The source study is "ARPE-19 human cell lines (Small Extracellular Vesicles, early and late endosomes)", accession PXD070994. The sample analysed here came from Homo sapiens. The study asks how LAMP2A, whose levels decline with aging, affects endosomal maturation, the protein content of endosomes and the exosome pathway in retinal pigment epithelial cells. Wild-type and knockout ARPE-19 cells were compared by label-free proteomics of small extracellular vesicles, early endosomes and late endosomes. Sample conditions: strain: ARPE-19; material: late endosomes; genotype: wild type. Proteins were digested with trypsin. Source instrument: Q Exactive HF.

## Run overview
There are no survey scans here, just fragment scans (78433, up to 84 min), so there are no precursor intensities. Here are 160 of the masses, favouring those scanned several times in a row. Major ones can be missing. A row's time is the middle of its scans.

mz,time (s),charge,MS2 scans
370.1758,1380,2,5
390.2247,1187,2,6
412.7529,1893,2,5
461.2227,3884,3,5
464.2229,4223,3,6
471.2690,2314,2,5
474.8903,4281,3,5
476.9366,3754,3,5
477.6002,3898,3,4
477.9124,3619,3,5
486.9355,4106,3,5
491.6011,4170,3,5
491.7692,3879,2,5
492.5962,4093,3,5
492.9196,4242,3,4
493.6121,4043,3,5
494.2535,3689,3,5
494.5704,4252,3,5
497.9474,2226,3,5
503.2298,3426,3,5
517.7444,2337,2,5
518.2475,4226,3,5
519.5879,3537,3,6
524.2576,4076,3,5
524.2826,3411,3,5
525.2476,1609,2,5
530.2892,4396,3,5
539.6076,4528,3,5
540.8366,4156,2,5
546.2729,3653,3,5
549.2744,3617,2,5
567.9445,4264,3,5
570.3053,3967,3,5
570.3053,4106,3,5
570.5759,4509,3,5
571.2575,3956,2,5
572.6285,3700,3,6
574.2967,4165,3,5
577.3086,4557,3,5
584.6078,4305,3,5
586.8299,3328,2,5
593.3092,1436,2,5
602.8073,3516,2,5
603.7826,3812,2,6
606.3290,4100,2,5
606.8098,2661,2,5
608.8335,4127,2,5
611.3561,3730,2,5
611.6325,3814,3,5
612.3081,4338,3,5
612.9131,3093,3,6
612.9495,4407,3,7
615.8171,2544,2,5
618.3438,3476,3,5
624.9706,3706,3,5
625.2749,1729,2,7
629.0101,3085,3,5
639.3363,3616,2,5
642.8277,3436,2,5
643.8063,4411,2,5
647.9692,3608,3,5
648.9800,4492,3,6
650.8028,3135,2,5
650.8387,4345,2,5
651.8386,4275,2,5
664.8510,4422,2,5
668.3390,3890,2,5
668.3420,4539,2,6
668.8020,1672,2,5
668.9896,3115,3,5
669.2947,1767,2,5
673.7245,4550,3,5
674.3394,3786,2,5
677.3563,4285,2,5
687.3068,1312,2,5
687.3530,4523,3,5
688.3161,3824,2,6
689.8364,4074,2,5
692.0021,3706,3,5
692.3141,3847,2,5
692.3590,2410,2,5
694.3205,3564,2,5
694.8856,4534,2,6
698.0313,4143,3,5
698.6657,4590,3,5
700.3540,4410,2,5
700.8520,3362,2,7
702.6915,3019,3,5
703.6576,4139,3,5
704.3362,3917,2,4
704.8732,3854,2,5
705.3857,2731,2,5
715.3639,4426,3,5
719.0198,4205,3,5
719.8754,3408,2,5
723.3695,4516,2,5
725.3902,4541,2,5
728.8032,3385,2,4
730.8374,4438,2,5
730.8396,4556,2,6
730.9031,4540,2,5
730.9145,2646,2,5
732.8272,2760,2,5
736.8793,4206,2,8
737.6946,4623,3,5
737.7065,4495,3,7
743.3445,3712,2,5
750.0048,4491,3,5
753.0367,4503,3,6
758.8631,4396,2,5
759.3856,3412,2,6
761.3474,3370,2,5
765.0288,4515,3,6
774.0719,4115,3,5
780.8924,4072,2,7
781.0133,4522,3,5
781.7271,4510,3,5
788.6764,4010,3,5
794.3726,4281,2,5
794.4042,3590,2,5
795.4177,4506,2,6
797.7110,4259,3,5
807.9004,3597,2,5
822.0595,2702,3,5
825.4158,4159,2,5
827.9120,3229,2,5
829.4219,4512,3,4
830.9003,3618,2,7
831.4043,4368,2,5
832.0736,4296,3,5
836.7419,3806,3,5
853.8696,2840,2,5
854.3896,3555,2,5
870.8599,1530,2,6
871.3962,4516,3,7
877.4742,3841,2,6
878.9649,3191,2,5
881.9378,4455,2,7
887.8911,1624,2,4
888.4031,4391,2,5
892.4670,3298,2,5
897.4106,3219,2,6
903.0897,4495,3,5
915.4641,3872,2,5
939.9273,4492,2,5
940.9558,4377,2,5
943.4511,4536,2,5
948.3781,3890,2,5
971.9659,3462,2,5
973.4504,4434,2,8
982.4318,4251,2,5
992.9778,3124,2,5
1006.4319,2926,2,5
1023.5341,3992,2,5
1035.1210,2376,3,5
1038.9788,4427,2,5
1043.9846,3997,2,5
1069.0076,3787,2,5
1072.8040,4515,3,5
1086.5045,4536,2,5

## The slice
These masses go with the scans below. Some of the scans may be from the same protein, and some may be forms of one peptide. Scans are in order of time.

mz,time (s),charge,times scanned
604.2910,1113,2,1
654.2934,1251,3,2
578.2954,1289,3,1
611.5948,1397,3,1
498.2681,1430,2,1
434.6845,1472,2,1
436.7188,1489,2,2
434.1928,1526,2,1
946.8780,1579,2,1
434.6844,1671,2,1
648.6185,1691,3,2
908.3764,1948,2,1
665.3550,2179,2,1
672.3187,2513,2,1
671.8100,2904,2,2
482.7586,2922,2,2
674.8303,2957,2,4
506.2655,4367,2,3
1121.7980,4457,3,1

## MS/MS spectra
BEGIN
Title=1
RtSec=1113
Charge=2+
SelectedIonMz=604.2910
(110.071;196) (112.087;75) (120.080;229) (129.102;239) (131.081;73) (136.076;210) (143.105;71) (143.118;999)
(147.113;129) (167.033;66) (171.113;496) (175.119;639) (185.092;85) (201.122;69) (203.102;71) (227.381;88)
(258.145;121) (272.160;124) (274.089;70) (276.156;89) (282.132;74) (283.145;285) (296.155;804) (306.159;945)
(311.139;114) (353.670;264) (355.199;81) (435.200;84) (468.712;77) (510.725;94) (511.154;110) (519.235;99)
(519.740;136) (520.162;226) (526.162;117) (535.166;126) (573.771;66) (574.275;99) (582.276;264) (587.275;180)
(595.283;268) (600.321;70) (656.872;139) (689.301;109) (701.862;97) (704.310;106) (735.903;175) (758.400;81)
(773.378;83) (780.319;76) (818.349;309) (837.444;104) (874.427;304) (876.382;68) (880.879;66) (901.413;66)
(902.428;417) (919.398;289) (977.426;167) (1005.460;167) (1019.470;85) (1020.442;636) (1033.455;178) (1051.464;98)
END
Candidate: AVTTEDREMR
Assignment confidence: 99%
Competing matches: none
From: Signal peptide peptidase-like 2A (SPPL2A, Q8TCT8)
Interpreted peaks:
mz,ion
112.087,imm. R-NH3
143.118,a2
171.113,b2
175.119,y1
185.092,int(TT-H2O)
201.122,int(VT)
203.102,int(TT)
272.160,b3
306.159,y2
353.670,y5²⁺
355.199,b4-H2O
435.200,y3
468.712,y7²⁺
510.725,y8-NH3²⁺
519.235,y8²⁺
574.275,y4-NH3
595.283,parent-H2O²⁺
689.301,y5-NH3
773.378,b7
818.349,y6-NH3
874.427,a8
902.428,b8
919.398,y7-NH3
1005.460,a9
1019.470,y8-H2O
1020.442,y8-NH3
1033.455,b9

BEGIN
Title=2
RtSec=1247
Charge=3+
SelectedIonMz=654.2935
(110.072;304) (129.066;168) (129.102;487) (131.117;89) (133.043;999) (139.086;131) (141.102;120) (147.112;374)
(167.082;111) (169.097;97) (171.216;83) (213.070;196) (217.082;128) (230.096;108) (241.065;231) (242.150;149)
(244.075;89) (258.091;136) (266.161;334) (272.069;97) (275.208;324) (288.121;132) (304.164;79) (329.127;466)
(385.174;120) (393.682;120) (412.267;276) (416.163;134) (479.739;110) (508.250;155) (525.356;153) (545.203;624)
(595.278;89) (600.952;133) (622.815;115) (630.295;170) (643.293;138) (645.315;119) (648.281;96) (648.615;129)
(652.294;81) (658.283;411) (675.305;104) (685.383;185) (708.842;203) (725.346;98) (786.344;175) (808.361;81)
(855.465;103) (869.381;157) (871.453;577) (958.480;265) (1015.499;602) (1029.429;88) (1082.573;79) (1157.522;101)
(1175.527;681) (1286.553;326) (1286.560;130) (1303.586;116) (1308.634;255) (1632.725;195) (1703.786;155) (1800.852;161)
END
Candidate: C(+57.02)PASEIQC(+57.02)GSGEC(+57.02)IHKK
Assignment confidence: 99%
Competing matches: none
From: Very low-density lipoprotein receptor (VLDLR, P98155)
Interpreted peaks:
mz,ion
110.072,imm. H
129.102,y1-H2O
133.043,a1
141.102,int(PA-CO)
147.112,y1
169.097,int(PA)
217.082,int(SE)
230.096,a2
242.150,int(IQ)
258.091,b2
266.161,int(HK)
275.208,y2
288.121,int(ASE)
329.127,b3
385.174,int(PASE)
412.267,y3
416.163,b4
479.739,y8²⁺
508.250,y9²⁺
525.356,y4
545.203,b5
600.952,y16³⁺
630.295,a6
643.293,y11-H2O²⁺
648.281,parent-H2O³⁺
648.615,parent-NH3³⁺
652.294,y11²⁺
658.283,b6
685.383,y5
708.842,y12²⁺
786.344,b7
808.361,y14-NH3²⁺
871.453,y7
958.480,y8
1015.499,y9
1157.522,y10-H2O
1175.527,y10
1286.560,y11-NH3
1303.586,y11
1632.725,y14
1703.786,y15
1800.852,y16

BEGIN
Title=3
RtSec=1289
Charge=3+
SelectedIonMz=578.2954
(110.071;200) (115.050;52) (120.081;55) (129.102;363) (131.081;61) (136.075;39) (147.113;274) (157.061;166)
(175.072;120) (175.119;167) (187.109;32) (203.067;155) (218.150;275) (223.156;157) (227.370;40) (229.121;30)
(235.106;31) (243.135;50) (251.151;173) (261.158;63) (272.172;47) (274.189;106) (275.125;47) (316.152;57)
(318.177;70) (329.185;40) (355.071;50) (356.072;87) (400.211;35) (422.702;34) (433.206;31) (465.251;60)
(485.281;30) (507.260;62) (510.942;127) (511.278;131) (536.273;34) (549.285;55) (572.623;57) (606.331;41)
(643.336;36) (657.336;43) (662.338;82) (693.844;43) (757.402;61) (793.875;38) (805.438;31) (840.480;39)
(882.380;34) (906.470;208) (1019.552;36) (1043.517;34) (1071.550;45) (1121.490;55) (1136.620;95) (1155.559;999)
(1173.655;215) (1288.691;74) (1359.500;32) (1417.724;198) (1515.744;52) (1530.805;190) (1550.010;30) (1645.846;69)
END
Candidate: SDLEDKRQVSVEEAK
Assignment confidence: 99%
Competing matches: none
From: Ras-related protein Ral-A (RALA, P11233)
Interpreted peaks:
mz,ion
129.102,y1-H2O
147.113,y1
175.072,a2
203.067,b2
218.150,y2
316.152,b3
329.185,y3-H2O
510.942,y13³⁺
511.278,y13³⁺ M+1
536.273,b9²⁺
549.285,y14³⁺
572.623,parent-NH3³⁺
662.338,y6
693.844,b12²⁺
757.402,y13-NH3²⁺
793.875,b14²⁺
1071.550,b9
1173.655,y10
1288.691,y11
1417.724,y12
1515.744,b13
1530.805,y13
1645.846,y14
Probable co-eluting peptide: HLTQAVC(+57.02)TVK, charge 2, m/z 578.81; its peaks: b2 251.151, y4 507.260, y5 606.331, y8 906.470, y9 1019.552

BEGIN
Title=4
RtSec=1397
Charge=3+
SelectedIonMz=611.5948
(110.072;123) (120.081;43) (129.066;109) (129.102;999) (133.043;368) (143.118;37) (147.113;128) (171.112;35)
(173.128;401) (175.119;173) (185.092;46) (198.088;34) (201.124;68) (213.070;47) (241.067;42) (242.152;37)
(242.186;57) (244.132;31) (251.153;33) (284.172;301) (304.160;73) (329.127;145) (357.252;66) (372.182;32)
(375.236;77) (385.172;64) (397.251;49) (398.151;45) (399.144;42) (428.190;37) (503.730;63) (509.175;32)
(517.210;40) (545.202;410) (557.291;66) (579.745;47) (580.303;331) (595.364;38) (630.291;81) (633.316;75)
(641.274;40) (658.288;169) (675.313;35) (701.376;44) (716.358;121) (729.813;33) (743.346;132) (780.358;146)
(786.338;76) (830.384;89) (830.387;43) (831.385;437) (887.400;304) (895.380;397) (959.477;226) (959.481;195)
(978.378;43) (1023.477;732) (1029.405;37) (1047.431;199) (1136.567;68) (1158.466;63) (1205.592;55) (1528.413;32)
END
Compared with scan 2, the neutral mass is about 128.10 Da lighter. The peaks in common include that scan's b3, b5, b6, b7 and y1. Shifted by that mass: that scan's y3 to 284.172 (y2 here), y4 to 397.251 (y3 here), y5 to 557.291 (y4 here), y7 to 743.346 (y6 here), y8 to 830.384 (y7 here).
Candidate: C(+57.02)PASEIQC(+57.02)GSGEC(+57.02)IHK
Assignment confidence: 99%
Competing matches: none
From: Very low-density lipoprotein receptor (VLDLR, P98155)
Interpreted peaks:
mz,ion
110.072,imm. H
129.102,y1-H2O
133.043,a1
147.113,y1
284.172,y2
329.127,b3
372.182,y6²⁺
385.172,int(PASE)
397.251,y3
398.151,b4-H2O
517.210,a5
545.202,b5
557.291,y4
579.745,y10-NH3²⁺
630.291,a6
658.288,b6
743.346,y6
786.338,b7
830.384,y7
887.400,y8
1029.405,y9-H2O
1047.431,y9
1158.466,y10-NH3

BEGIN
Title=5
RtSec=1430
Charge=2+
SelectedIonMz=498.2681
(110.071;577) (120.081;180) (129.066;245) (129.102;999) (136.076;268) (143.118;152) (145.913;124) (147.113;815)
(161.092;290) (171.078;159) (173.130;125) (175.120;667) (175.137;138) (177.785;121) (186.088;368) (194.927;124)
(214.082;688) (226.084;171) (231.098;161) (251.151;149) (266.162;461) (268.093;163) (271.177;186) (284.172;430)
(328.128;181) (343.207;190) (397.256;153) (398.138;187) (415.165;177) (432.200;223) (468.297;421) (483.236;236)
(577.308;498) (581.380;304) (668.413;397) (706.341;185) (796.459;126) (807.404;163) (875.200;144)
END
Candidate: (+27.99)-GQNSLALHK
Assignment confidence: 90%
Competing matches: none
From: Ras-related protein Ral-A (RALA, P11233)
Interpreted peaks:
mz,ion
110.071,imm. H
129.102,y1-H2O
147.113,y1
186.088,a2
214.082,b2
251.151,int(LH)
266.162,y2-H2O
284.172,y2
328.128,b3
397.256,y3
398.138,b4-NH3
415.165,b4
468.297,y4
581.380,y5
668.413,y6

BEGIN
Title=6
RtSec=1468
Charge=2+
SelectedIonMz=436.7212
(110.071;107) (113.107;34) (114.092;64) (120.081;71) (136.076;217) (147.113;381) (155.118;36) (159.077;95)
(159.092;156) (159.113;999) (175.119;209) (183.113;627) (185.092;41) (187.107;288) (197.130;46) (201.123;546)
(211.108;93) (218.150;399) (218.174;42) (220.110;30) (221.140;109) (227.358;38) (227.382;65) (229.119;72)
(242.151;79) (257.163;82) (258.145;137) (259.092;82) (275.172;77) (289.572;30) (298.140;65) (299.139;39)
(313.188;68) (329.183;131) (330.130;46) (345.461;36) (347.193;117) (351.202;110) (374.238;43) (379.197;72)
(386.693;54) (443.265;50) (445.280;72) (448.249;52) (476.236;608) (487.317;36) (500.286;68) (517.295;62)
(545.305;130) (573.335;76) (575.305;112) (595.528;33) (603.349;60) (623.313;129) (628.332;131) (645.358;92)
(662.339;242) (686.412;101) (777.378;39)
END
Against scan 3, this peptide measures about 860.44 Da lighter. Recurring here: that scan's y1, y2 and y6. Moved by the same mass: scan 3's b9 to 211.108 (b2 here).
Candidate: (-17.03)-QVSVEEAK
Assignment confidence: 99%
Competing matches: none
From: Ras-related protein Ral-A (RALA, P11233)
Interpreted peaks:
mz,ion
147.113,y1
159.113,int(VS-CO)
183.113,a2
187.107,int(VS)
201.123,y2-NH3
211.108,b2
218.150,y2
229.119,int(VE)
259.092,int(EE)
298.140,b3
329.183,y3-H2O
330.130,int(EEA)
347.193,y3
379.197,b4-H2O
476.236,y4
575.305,y5
662.339,y6

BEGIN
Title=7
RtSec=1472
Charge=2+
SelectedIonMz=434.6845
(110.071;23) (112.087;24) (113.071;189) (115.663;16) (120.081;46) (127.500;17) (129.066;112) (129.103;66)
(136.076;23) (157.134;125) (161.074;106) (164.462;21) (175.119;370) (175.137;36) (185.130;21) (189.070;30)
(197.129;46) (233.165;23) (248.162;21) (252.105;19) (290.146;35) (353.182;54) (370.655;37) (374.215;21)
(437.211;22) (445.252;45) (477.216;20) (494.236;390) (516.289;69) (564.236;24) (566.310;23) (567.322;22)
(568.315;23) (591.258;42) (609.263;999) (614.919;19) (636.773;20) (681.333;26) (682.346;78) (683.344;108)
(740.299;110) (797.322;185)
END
Candidate: AGMN(+0.98)GFDR
Assignment confidence: 99%
Competing matches: none
From: Very low-density lipoprotein receptor (VLDLR, P98155)
Interpreted peaks:
mz,ion
112.087,imm. R-NH3
120.081,imm. F
129.066,b2
161.074,int(GM-CO)
175.119,y1
189.070,int(GM)
290.146,y2
370.655,y6²⁺
437.211,y3
494.236,y4
591.258,y5-H2O
609.263,y5
740.299,y6
797.322,y7

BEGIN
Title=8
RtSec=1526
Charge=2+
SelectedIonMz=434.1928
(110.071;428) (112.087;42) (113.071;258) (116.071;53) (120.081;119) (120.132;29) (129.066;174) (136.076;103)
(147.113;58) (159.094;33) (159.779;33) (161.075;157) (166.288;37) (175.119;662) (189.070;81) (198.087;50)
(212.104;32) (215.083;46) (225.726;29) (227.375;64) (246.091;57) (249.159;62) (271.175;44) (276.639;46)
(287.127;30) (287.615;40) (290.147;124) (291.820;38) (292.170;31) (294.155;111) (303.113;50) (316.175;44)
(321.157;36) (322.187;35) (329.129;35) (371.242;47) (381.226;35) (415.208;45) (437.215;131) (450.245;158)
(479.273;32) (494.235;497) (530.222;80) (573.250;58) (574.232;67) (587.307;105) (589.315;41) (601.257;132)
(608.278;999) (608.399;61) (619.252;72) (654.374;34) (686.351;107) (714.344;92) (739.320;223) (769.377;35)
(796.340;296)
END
Compared with scan 7, this peptide measures about 0.98 Da lighter. Shared peaks include scan 7's b2, y1, y2, y3 and y4. Shifted by that mass: scan 7's y5 to 608.278, y6 to 739.320, y7 to 796.340.
Candidate: AGMNGFDR
Assignment confidence: 99%
Competing matches: none
From: Very low-density lipoprotein receptor (VLDLR, P98155)
Interpreted peaks:
mz,ion
112.087,imm. R-NH3
120.081,imm. F
129.066,b2
161.075,int(GM-CO)
175.119,y1
189.070,int(GM)
246.091,int(MN)
290.147,y2
303.113,int(GMN)
437.215,y3
494.235,y4
608.278,y5
739.320,y6
796.340,y7

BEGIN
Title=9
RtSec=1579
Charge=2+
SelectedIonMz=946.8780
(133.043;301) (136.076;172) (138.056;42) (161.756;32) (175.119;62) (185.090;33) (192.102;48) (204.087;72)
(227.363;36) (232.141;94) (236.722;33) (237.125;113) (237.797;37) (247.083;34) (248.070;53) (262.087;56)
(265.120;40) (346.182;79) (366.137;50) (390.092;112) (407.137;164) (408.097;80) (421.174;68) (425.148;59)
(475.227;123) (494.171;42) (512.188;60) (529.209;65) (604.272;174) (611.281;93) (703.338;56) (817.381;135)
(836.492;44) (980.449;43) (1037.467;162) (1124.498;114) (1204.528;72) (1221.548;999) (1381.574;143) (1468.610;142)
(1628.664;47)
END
Candidate: YTC(+57.02)SC(+57.02)PSGYNVEENGR
Assignment confidence: 99%
Competing matches: none
From: Very low-density lipoprotein receptor (VLDLR, P98155)
Interpreted peaks:
mz,ion
133.043,imm. C(cam)
136.076,imm. Y
175.119,y1
185.090,int(PS)
232.141,y2
237.125,a2
248.070,int(C(+57.02)S)
262.087,int(TC(+57.02))
265.120,b2
346.182,y3
407.137,b3-H2O
425.148,b3
475.227,y4
494.171,b4-H2O
512.188,b4
604.272,y5
611.281,y11²⁺
703.338,y6
817.381,y7
980.449,y8
1037.467,y9
1124.498,y10
1204.528,y11-NH3
1221.548,y11
1381.574,y12
1468.610,y13
1628.664,y14

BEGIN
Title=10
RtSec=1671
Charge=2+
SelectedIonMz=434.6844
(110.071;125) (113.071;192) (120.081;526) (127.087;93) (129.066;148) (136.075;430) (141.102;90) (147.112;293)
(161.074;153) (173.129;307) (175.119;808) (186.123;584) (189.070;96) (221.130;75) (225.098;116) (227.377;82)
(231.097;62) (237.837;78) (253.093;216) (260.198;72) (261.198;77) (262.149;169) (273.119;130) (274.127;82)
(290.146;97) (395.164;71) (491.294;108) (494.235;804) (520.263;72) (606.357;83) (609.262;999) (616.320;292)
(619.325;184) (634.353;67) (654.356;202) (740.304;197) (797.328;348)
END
The same precursor as scan 7, but 3 min later. Shared peaks include that scan's b2, y1, y2, y4, y5, y6 and y7.
Candidate: AGMN(+0.98)GFDR
Assignment confidence: 99%
Competing matches: none
From: Very low-density lipoprotein receptor (VLDLR, P98155)
Interpreted peaks:
mz,ion
120.081,imm. F
129.066,b2
161.074,int(GM-CO)
175.119,y1
189.070,int(GM)
273.119,y2-NH3
290.146,y2
494.235,y4
609.262,y5
740.304,y6
797.328,y7

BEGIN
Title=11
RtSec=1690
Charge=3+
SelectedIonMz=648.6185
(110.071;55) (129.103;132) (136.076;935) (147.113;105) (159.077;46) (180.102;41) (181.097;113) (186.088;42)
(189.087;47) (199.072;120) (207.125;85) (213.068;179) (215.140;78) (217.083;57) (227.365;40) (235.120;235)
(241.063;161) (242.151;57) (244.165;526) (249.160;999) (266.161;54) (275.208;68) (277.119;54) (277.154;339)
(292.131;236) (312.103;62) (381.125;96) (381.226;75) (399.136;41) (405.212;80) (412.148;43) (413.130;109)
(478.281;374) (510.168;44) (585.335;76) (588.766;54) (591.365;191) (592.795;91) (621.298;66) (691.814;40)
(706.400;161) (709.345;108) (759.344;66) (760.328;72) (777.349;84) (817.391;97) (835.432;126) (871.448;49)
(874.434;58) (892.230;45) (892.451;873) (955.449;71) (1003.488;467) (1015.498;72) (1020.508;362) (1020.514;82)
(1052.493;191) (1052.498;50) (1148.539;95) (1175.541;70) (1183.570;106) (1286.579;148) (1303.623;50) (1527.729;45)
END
Candidate: C(+39.99)PASEIQC(+57.02)GSGEC(+57.02)IHKK
Assignment confidence: 40%
Competing matches: none
From: Very low-density lipoprotein receptor (VLDLR, P98155), if the peptide is right
Interpreted peaks:
mz,ion
110.071,imm. H
129.103,y1-H2O
147.113,y1
213.068,a2
241.063,b2
275.208,y2
312.103,b3
381.125,b4-H2O
399.136,b4
510.168,b5-H2O
871.448,y7
1015.498,y9
1175.541,y10
1286.579,y11-NH3
1527.729,y13-H2O

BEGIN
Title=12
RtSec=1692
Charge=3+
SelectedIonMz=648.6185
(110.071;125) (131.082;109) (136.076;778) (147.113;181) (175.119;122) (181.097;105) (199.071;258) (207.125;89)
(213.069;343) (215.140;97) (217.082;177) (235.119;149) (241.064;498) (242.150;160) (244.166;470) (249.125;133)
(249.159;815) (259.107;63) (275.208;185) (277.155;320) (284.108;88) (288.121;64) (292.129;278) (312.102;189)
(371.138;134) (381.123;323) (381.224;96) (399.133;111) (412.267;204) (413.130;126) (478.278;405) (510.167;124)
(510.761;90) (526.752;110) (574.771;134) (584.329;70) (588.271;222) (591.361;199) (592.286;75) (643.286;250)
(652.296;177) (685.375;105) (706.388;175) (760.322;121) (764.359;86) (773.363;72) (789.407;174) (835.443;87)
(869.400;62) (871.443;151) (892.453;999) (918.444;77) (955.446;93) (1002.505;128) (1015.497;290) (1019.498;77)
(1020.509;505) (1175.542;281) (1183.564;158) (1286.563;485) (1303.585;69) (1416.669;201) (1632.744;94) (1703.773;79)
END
Relative to scan 2, the neutral mass is about 17.03 Da lighter. Recurring here: scan 2's y5, y7, y9, y10, y11, y11²⁺, y14 and y15. Moved by the same mass: that scan's b2 to 241.064, b3 to 312.102, b4 to 399.133.
Candidate: C(+39.99)PASEIQC(+57.02)GSGEC(+57.02)IHKK
Assignment confidence: 75%
Competing matches: none
From: Very low-density lipoprotein receptor (VLDLR, P98155), if the peptide is right
Interpreted peaks:
mz,ion
110.071,imm. H
147.113,y1
213.069,a2
241.064,b2
275.208,y2
284.108,a3
288.121,int(ASE)
312.102,b3
371.138,a4
381.123,b4-H2O
399.133,b4
412.267,y3
510.167,b5-H2O
588.271,y10²⁺
643.286,y11-H2O²⁺
652.296,y11²⁺
685.375,y5
764.359,y13-H2O²⁺
773.363,y13²⁺
871.443,y7
1015.497,y9
1175.542,y10
1286.563,y11-NH3
1303.585,y11
1416.669,y12
1632.744,y14
1703.773,y15

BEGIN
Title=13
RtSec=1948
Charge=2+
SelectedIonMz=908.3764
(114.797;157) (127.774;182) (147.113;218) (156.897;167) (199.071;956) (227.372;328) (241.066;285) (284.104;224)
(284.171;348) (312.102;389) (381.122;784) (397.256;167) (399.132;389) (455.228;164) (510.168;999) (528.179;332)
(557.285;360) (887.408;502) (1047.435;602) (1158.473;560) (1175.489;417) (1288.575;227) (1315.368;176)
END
Against scan 4, the neutral mass is about 17.02 Da lighter. Recurring here: that scan's y1, y2, y3, y4, y8 and y9. Shifted by that mass: that scan's b3 to 312.102, b5 to 528.179.
Candidate: C(+39.99)PASEIQC(+57.02)GSGEC(+57.02)IHK
Assignment confidence: 75%
Competing matches: none
From: Very low-density lipoprotein receptor (VLDLR, P98155), if the peptide is right
Interpreted peaks:
mz,ion
147.113,y1
241.066,b2
284.104,a3
284.171,y2
312.102,b3
381.122,b4-H2O
397.256,y3
399.132,b4
510.168,b5-H2O
528.179,b5
557.285,y4
887.408,y8
1047.435,y9
1158.473,y10-NH3
1175.489,y10
1288.575,y11

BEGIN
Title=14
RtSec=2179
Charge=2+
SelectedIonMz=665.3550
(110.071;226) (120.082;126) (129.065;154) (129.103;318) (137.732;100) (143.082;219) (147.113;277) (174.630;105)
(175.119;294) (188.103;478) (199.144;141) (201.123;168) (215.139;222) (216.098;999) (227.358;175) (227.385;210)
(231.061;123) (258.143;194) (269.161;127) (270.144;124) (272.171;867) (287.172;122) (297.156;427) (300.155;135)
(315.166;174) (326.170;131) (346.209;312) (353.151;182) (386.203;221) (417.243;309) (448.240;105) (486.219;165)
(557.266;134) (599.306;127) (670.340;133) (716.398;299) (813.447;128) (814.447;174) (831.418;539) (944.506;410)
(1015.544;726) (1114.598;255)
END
Candidate: NTVALDADIAAQK
Assignment confidence: 99%
Competing matches: none
From: Very low-density lipoprotein receptor (VLDLR, P98155)
Interpreted peaks:
mz,ion
129.103,y1-H2O
143.082,int(AA)
147.113,y1
188.103,a2
201.123,int(TV)
216.098,b2
258.143,y2-NH3
287.172,a3
297.156,b3-H2O
300.155,int(ALD)
315.166,b3
346.209,y3
386.203,b4
417.243,y4
716.398,y7
831.418,y8
944.506,y9
1015.544,y10
1114.598,y11

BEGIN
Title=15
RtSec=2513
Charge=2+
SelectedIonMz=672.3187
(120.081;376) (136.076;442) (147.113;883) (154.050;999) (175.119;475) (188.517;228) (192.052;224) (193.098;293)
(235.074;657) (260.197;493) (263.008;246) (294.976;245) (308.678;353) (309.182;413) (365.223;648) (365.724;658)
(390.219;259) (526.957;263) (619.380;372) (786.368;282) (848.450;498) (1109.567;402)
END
Candidate: SM(+15.99)NFDNPVYLK
Assignment confidence: 99%
Competing matches: none
From: Very low-density lipoprotein receptor (VLDLR, P98155)
Interpreted peaks:
mz,ion
120.081,imm. F
136.076,imm. Y
147.113,y1
235.074,b2
260.197,y2
619.380,y5
848.450,y7
1109.567,y9

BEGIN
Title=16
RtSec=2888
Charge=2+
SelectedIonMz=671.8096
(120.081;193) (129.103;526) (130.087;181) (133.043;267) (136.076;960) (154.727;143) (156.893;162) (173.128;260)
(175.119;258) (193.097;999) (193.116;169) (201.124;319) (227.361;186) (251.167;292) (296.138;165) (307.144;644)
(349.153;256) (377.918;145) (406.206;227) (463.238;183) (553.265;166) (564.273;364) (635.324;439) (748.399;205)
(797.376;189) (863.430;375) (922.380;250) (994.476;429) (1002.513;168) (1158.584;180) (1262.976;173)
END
Candidate: GYQMDLATGVC(+57.02)K
Assignment confidence: 99%
Competing matches: none
From: Very low-density lipoprotein receptor (VLDLR, P98155)
Interpreted peaks:
mz,ion
129.103,y1-H2O
130.087,y1-NH3
133.043,imm. C(cam)
136.076,imm. Y
193.097,a2
307.144,y2
349.153,b3
406.206,y3
463.238,y4
553.265,y10-NH3²⁺
564.273,y5
635.324,y6
748.399,y7
863.430,y8
994.476,y9

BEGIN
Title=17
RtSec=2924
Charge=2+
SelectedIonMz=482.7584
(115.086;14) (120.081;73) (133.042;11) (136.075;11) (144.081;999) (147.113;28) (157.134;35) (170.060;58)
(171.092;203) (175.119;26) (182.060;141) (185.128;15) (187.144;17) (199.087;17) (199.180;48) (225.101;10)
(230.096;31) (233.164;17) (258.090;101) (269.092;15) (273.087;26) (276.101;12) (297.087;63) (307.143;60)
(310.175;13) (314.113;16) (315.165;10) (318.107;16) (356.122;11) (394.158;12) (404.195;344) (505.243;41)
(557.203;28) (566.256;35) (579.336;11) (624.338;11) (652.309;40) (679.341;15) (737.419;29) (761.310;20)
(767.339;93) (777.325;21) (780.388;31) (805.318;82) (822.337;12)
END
Candidate: ALTIFEDR
Assignment confidence: 65%
Competing matches: none
From: Very low-density lipoprotein receptor (VLDLR, P98155), if the peptide is right
Interpreted peaks:
mz,ion
120.081,imm. F
157.134,a2
175.119,y1
185.128,b2
566.256,y4
679.341,y5
780.388,y6

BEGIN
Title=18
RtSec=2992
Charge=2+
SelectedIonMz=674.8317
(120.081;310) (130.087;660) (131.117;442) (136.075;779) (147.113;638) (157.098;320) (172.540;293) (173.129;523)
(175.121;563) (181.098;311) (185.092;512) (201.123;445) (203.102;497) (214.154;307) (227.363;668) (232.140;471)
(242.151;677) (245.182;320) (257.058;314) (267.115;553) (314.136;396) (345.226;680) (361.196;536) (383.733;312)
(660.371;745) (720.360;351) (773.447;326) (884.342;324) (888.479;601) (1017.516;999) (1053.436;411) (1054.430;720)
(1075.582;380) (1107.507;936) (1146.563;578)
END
Candidate: TTEEDLSIDIGR
Assignment confidence: 99%
Competing matches: none
From: Very low-density lipoprotein receptor (VLDLR, P98155)
Interpreted peaks:
mz,ion
175.121,y1
185.092,b2-H2O
203.102,b2
232.140,y2
314.136,b3-H2O
345.226,y3
660.371,y6
773.447,y7
888.479,y8
1017.516,y9
1146.563,y10

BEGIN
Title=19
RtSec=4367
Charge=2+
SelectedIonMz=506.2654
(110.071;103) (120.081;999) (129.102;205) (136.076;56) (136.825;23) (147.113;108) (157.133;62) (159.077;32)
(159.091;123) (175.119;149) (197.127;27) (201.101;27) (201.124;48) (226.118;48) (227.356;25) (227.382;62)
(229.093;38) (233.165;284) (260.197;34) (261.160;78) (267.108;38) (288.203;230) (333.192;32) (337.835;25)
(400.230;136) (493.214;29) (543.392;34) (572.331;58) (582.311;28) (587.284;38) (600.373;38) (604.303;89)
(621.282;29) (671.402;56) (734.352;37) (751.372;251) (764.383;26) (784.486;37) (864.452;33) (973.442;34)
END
Candidate: FLFNSDLR
Assignment confidence: 98%
Competing matches: none
From: Very low-density lipoprotein receptor (VLDLR, P98155)
Interpreted peaks:
mz,ion
120.081,imm. F
175.119,y1
233.165,a2
261.160,b2
288.203,y2
587.284,y5-NH3
604.303,y5
734.352,y6-NH3
751.372,y6
864.452,y7

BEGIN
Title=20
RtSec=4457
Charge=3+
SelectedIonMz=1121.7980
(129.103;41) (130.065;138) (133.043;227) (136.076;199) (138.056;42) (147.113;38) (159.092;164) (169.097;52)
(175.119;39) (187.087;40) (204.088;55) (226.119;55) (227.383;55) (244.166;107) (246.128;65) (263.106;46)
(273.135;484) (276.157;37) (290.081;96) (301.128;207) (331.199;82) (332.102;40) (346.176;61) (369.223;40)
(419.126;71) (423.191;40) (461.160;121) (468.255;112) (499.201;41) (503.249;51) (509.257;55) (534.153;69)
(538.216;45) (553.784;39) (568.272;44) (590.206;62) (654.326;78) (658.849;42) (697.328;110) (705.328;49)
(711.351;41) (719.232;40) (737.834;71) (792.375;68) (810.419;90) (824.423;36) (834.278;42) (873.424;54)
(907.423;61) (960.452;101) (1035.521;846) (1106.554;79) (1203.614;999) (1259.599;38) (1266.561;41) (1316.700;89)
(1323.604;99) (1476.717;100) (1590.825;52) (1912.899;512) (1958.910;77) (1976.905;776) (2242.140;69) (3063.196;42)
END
Candidate: NWC(+57.02)EEDMENGGC(+57.02)EYLC(+57.02)LPAPQINDHSPK
Assignment confidence: 99%
Competing matches: none
From: Very low-density lipoprotein receptor (VLDLR, P98155)
Interpreted peaks:
mz,ion
129.103,y1-H2O
133.043,imm. C(cam)
136.076,imm. Y
147.113,y1
159.092,imm. W
169.097,int(PA)
226.119,y4-NH3²⁺
244.166,y2
273.135,a2
290.081,int(C(+57.02)E)
301.128,b2
331.199,y3
419.126,int(C(+57.02)EE)
461.160,b3
468.255,y4
509.257,y9-H2O²⁺
534.153,int(C(+57.02)EED)
553.784,y10²⁺
568.272,int(PQIND)
590.206,b4
658.849,y12²⁺
697.328,y6
705.328,int(PQINDH)
719.232,b5
810.419,y7
834.278,b6
1035.521,y9
1106.554,y10
1203.614,y11
1316.700,y12
1476.717,y13

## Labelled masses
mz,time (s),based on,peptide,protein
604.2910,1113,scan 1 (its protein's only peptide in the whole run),AVTTEDREMR,SPPL2A (rests on one peptide)
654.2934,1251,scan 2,C(+57.02)PASEIQC(+57.02)GSGEC(+57.02)IHKK,VLDLR
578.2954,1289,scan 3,SDLEDKRQVSVEEAK,RALA
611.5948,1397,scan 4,C(+57.02)PASEIQC(+57.02)GSGEC(+57.02)IHK,VLDLR
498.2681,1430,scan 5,(+27.99)-GQNSLALHK,RALA
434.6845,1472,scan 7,AGMN(+0.98)GFDR,VLDLR
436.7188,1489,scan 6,(-17.03)-QVSVEEAK,RALA
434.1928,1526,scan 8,AGMNGFDR,VLDLR
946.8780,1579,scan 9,YTC(+57.02)SC(+57.02)PSGYNVEENGR,VLDLR
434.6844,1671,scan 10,AGMN(+0.98)GFDR,VLDLR
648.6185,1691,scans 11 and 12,C(+39.99)PASEIQC(+57.02)GSGEC(+57.02)IHKK (uncertain),"VLDLR, if the peptide is right"
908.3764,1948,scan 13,C(+39.99)PASEIQC(+57.02)GSGEC(+57.02)IHK (uncertain),"VLDLR, if the peptide is right"
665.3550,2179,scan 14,NTVALDADIAAQK,VLDLR
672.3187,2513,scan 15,SM(+15.99)NFDNPVYLK,VLDLR
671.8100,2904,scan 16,GYQMDLATGVC(+57.02)K,VLDLR
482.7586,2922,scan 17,ALTIFEDR (uncertain),"VLDLR, if the peptide is right"
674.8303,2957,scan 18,TTEEDLSIDIGR,VLDLR
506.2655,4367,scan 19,FLFNSDLR,VLDLR
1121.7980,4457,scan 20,NWC(+57.02)EEDMENGGC(+57.02)EYLC(+57.02)LPAPQINDHSPK,VLDLR

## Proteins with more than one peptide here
- Scans 2, 4, 7, 8, 9, 10, 14, 15, 16, 18, 19 and 20: 10 peptides of Very low-density lipoprotein receptor (VLDLR, P98155). These scans cover residues 239-255, 424-435, 470-482, 549-556, 584-591, 704-747 and 829-851 of its 873 residues. Scans 11, 12, 13 and 17 may belong here too.
- Scans 3, 5 and 6: 3 peptides of Ras-related protein Ral-A (RALA, P11233). These scans cover residues 8-16 and 129-143 of its 206 residues.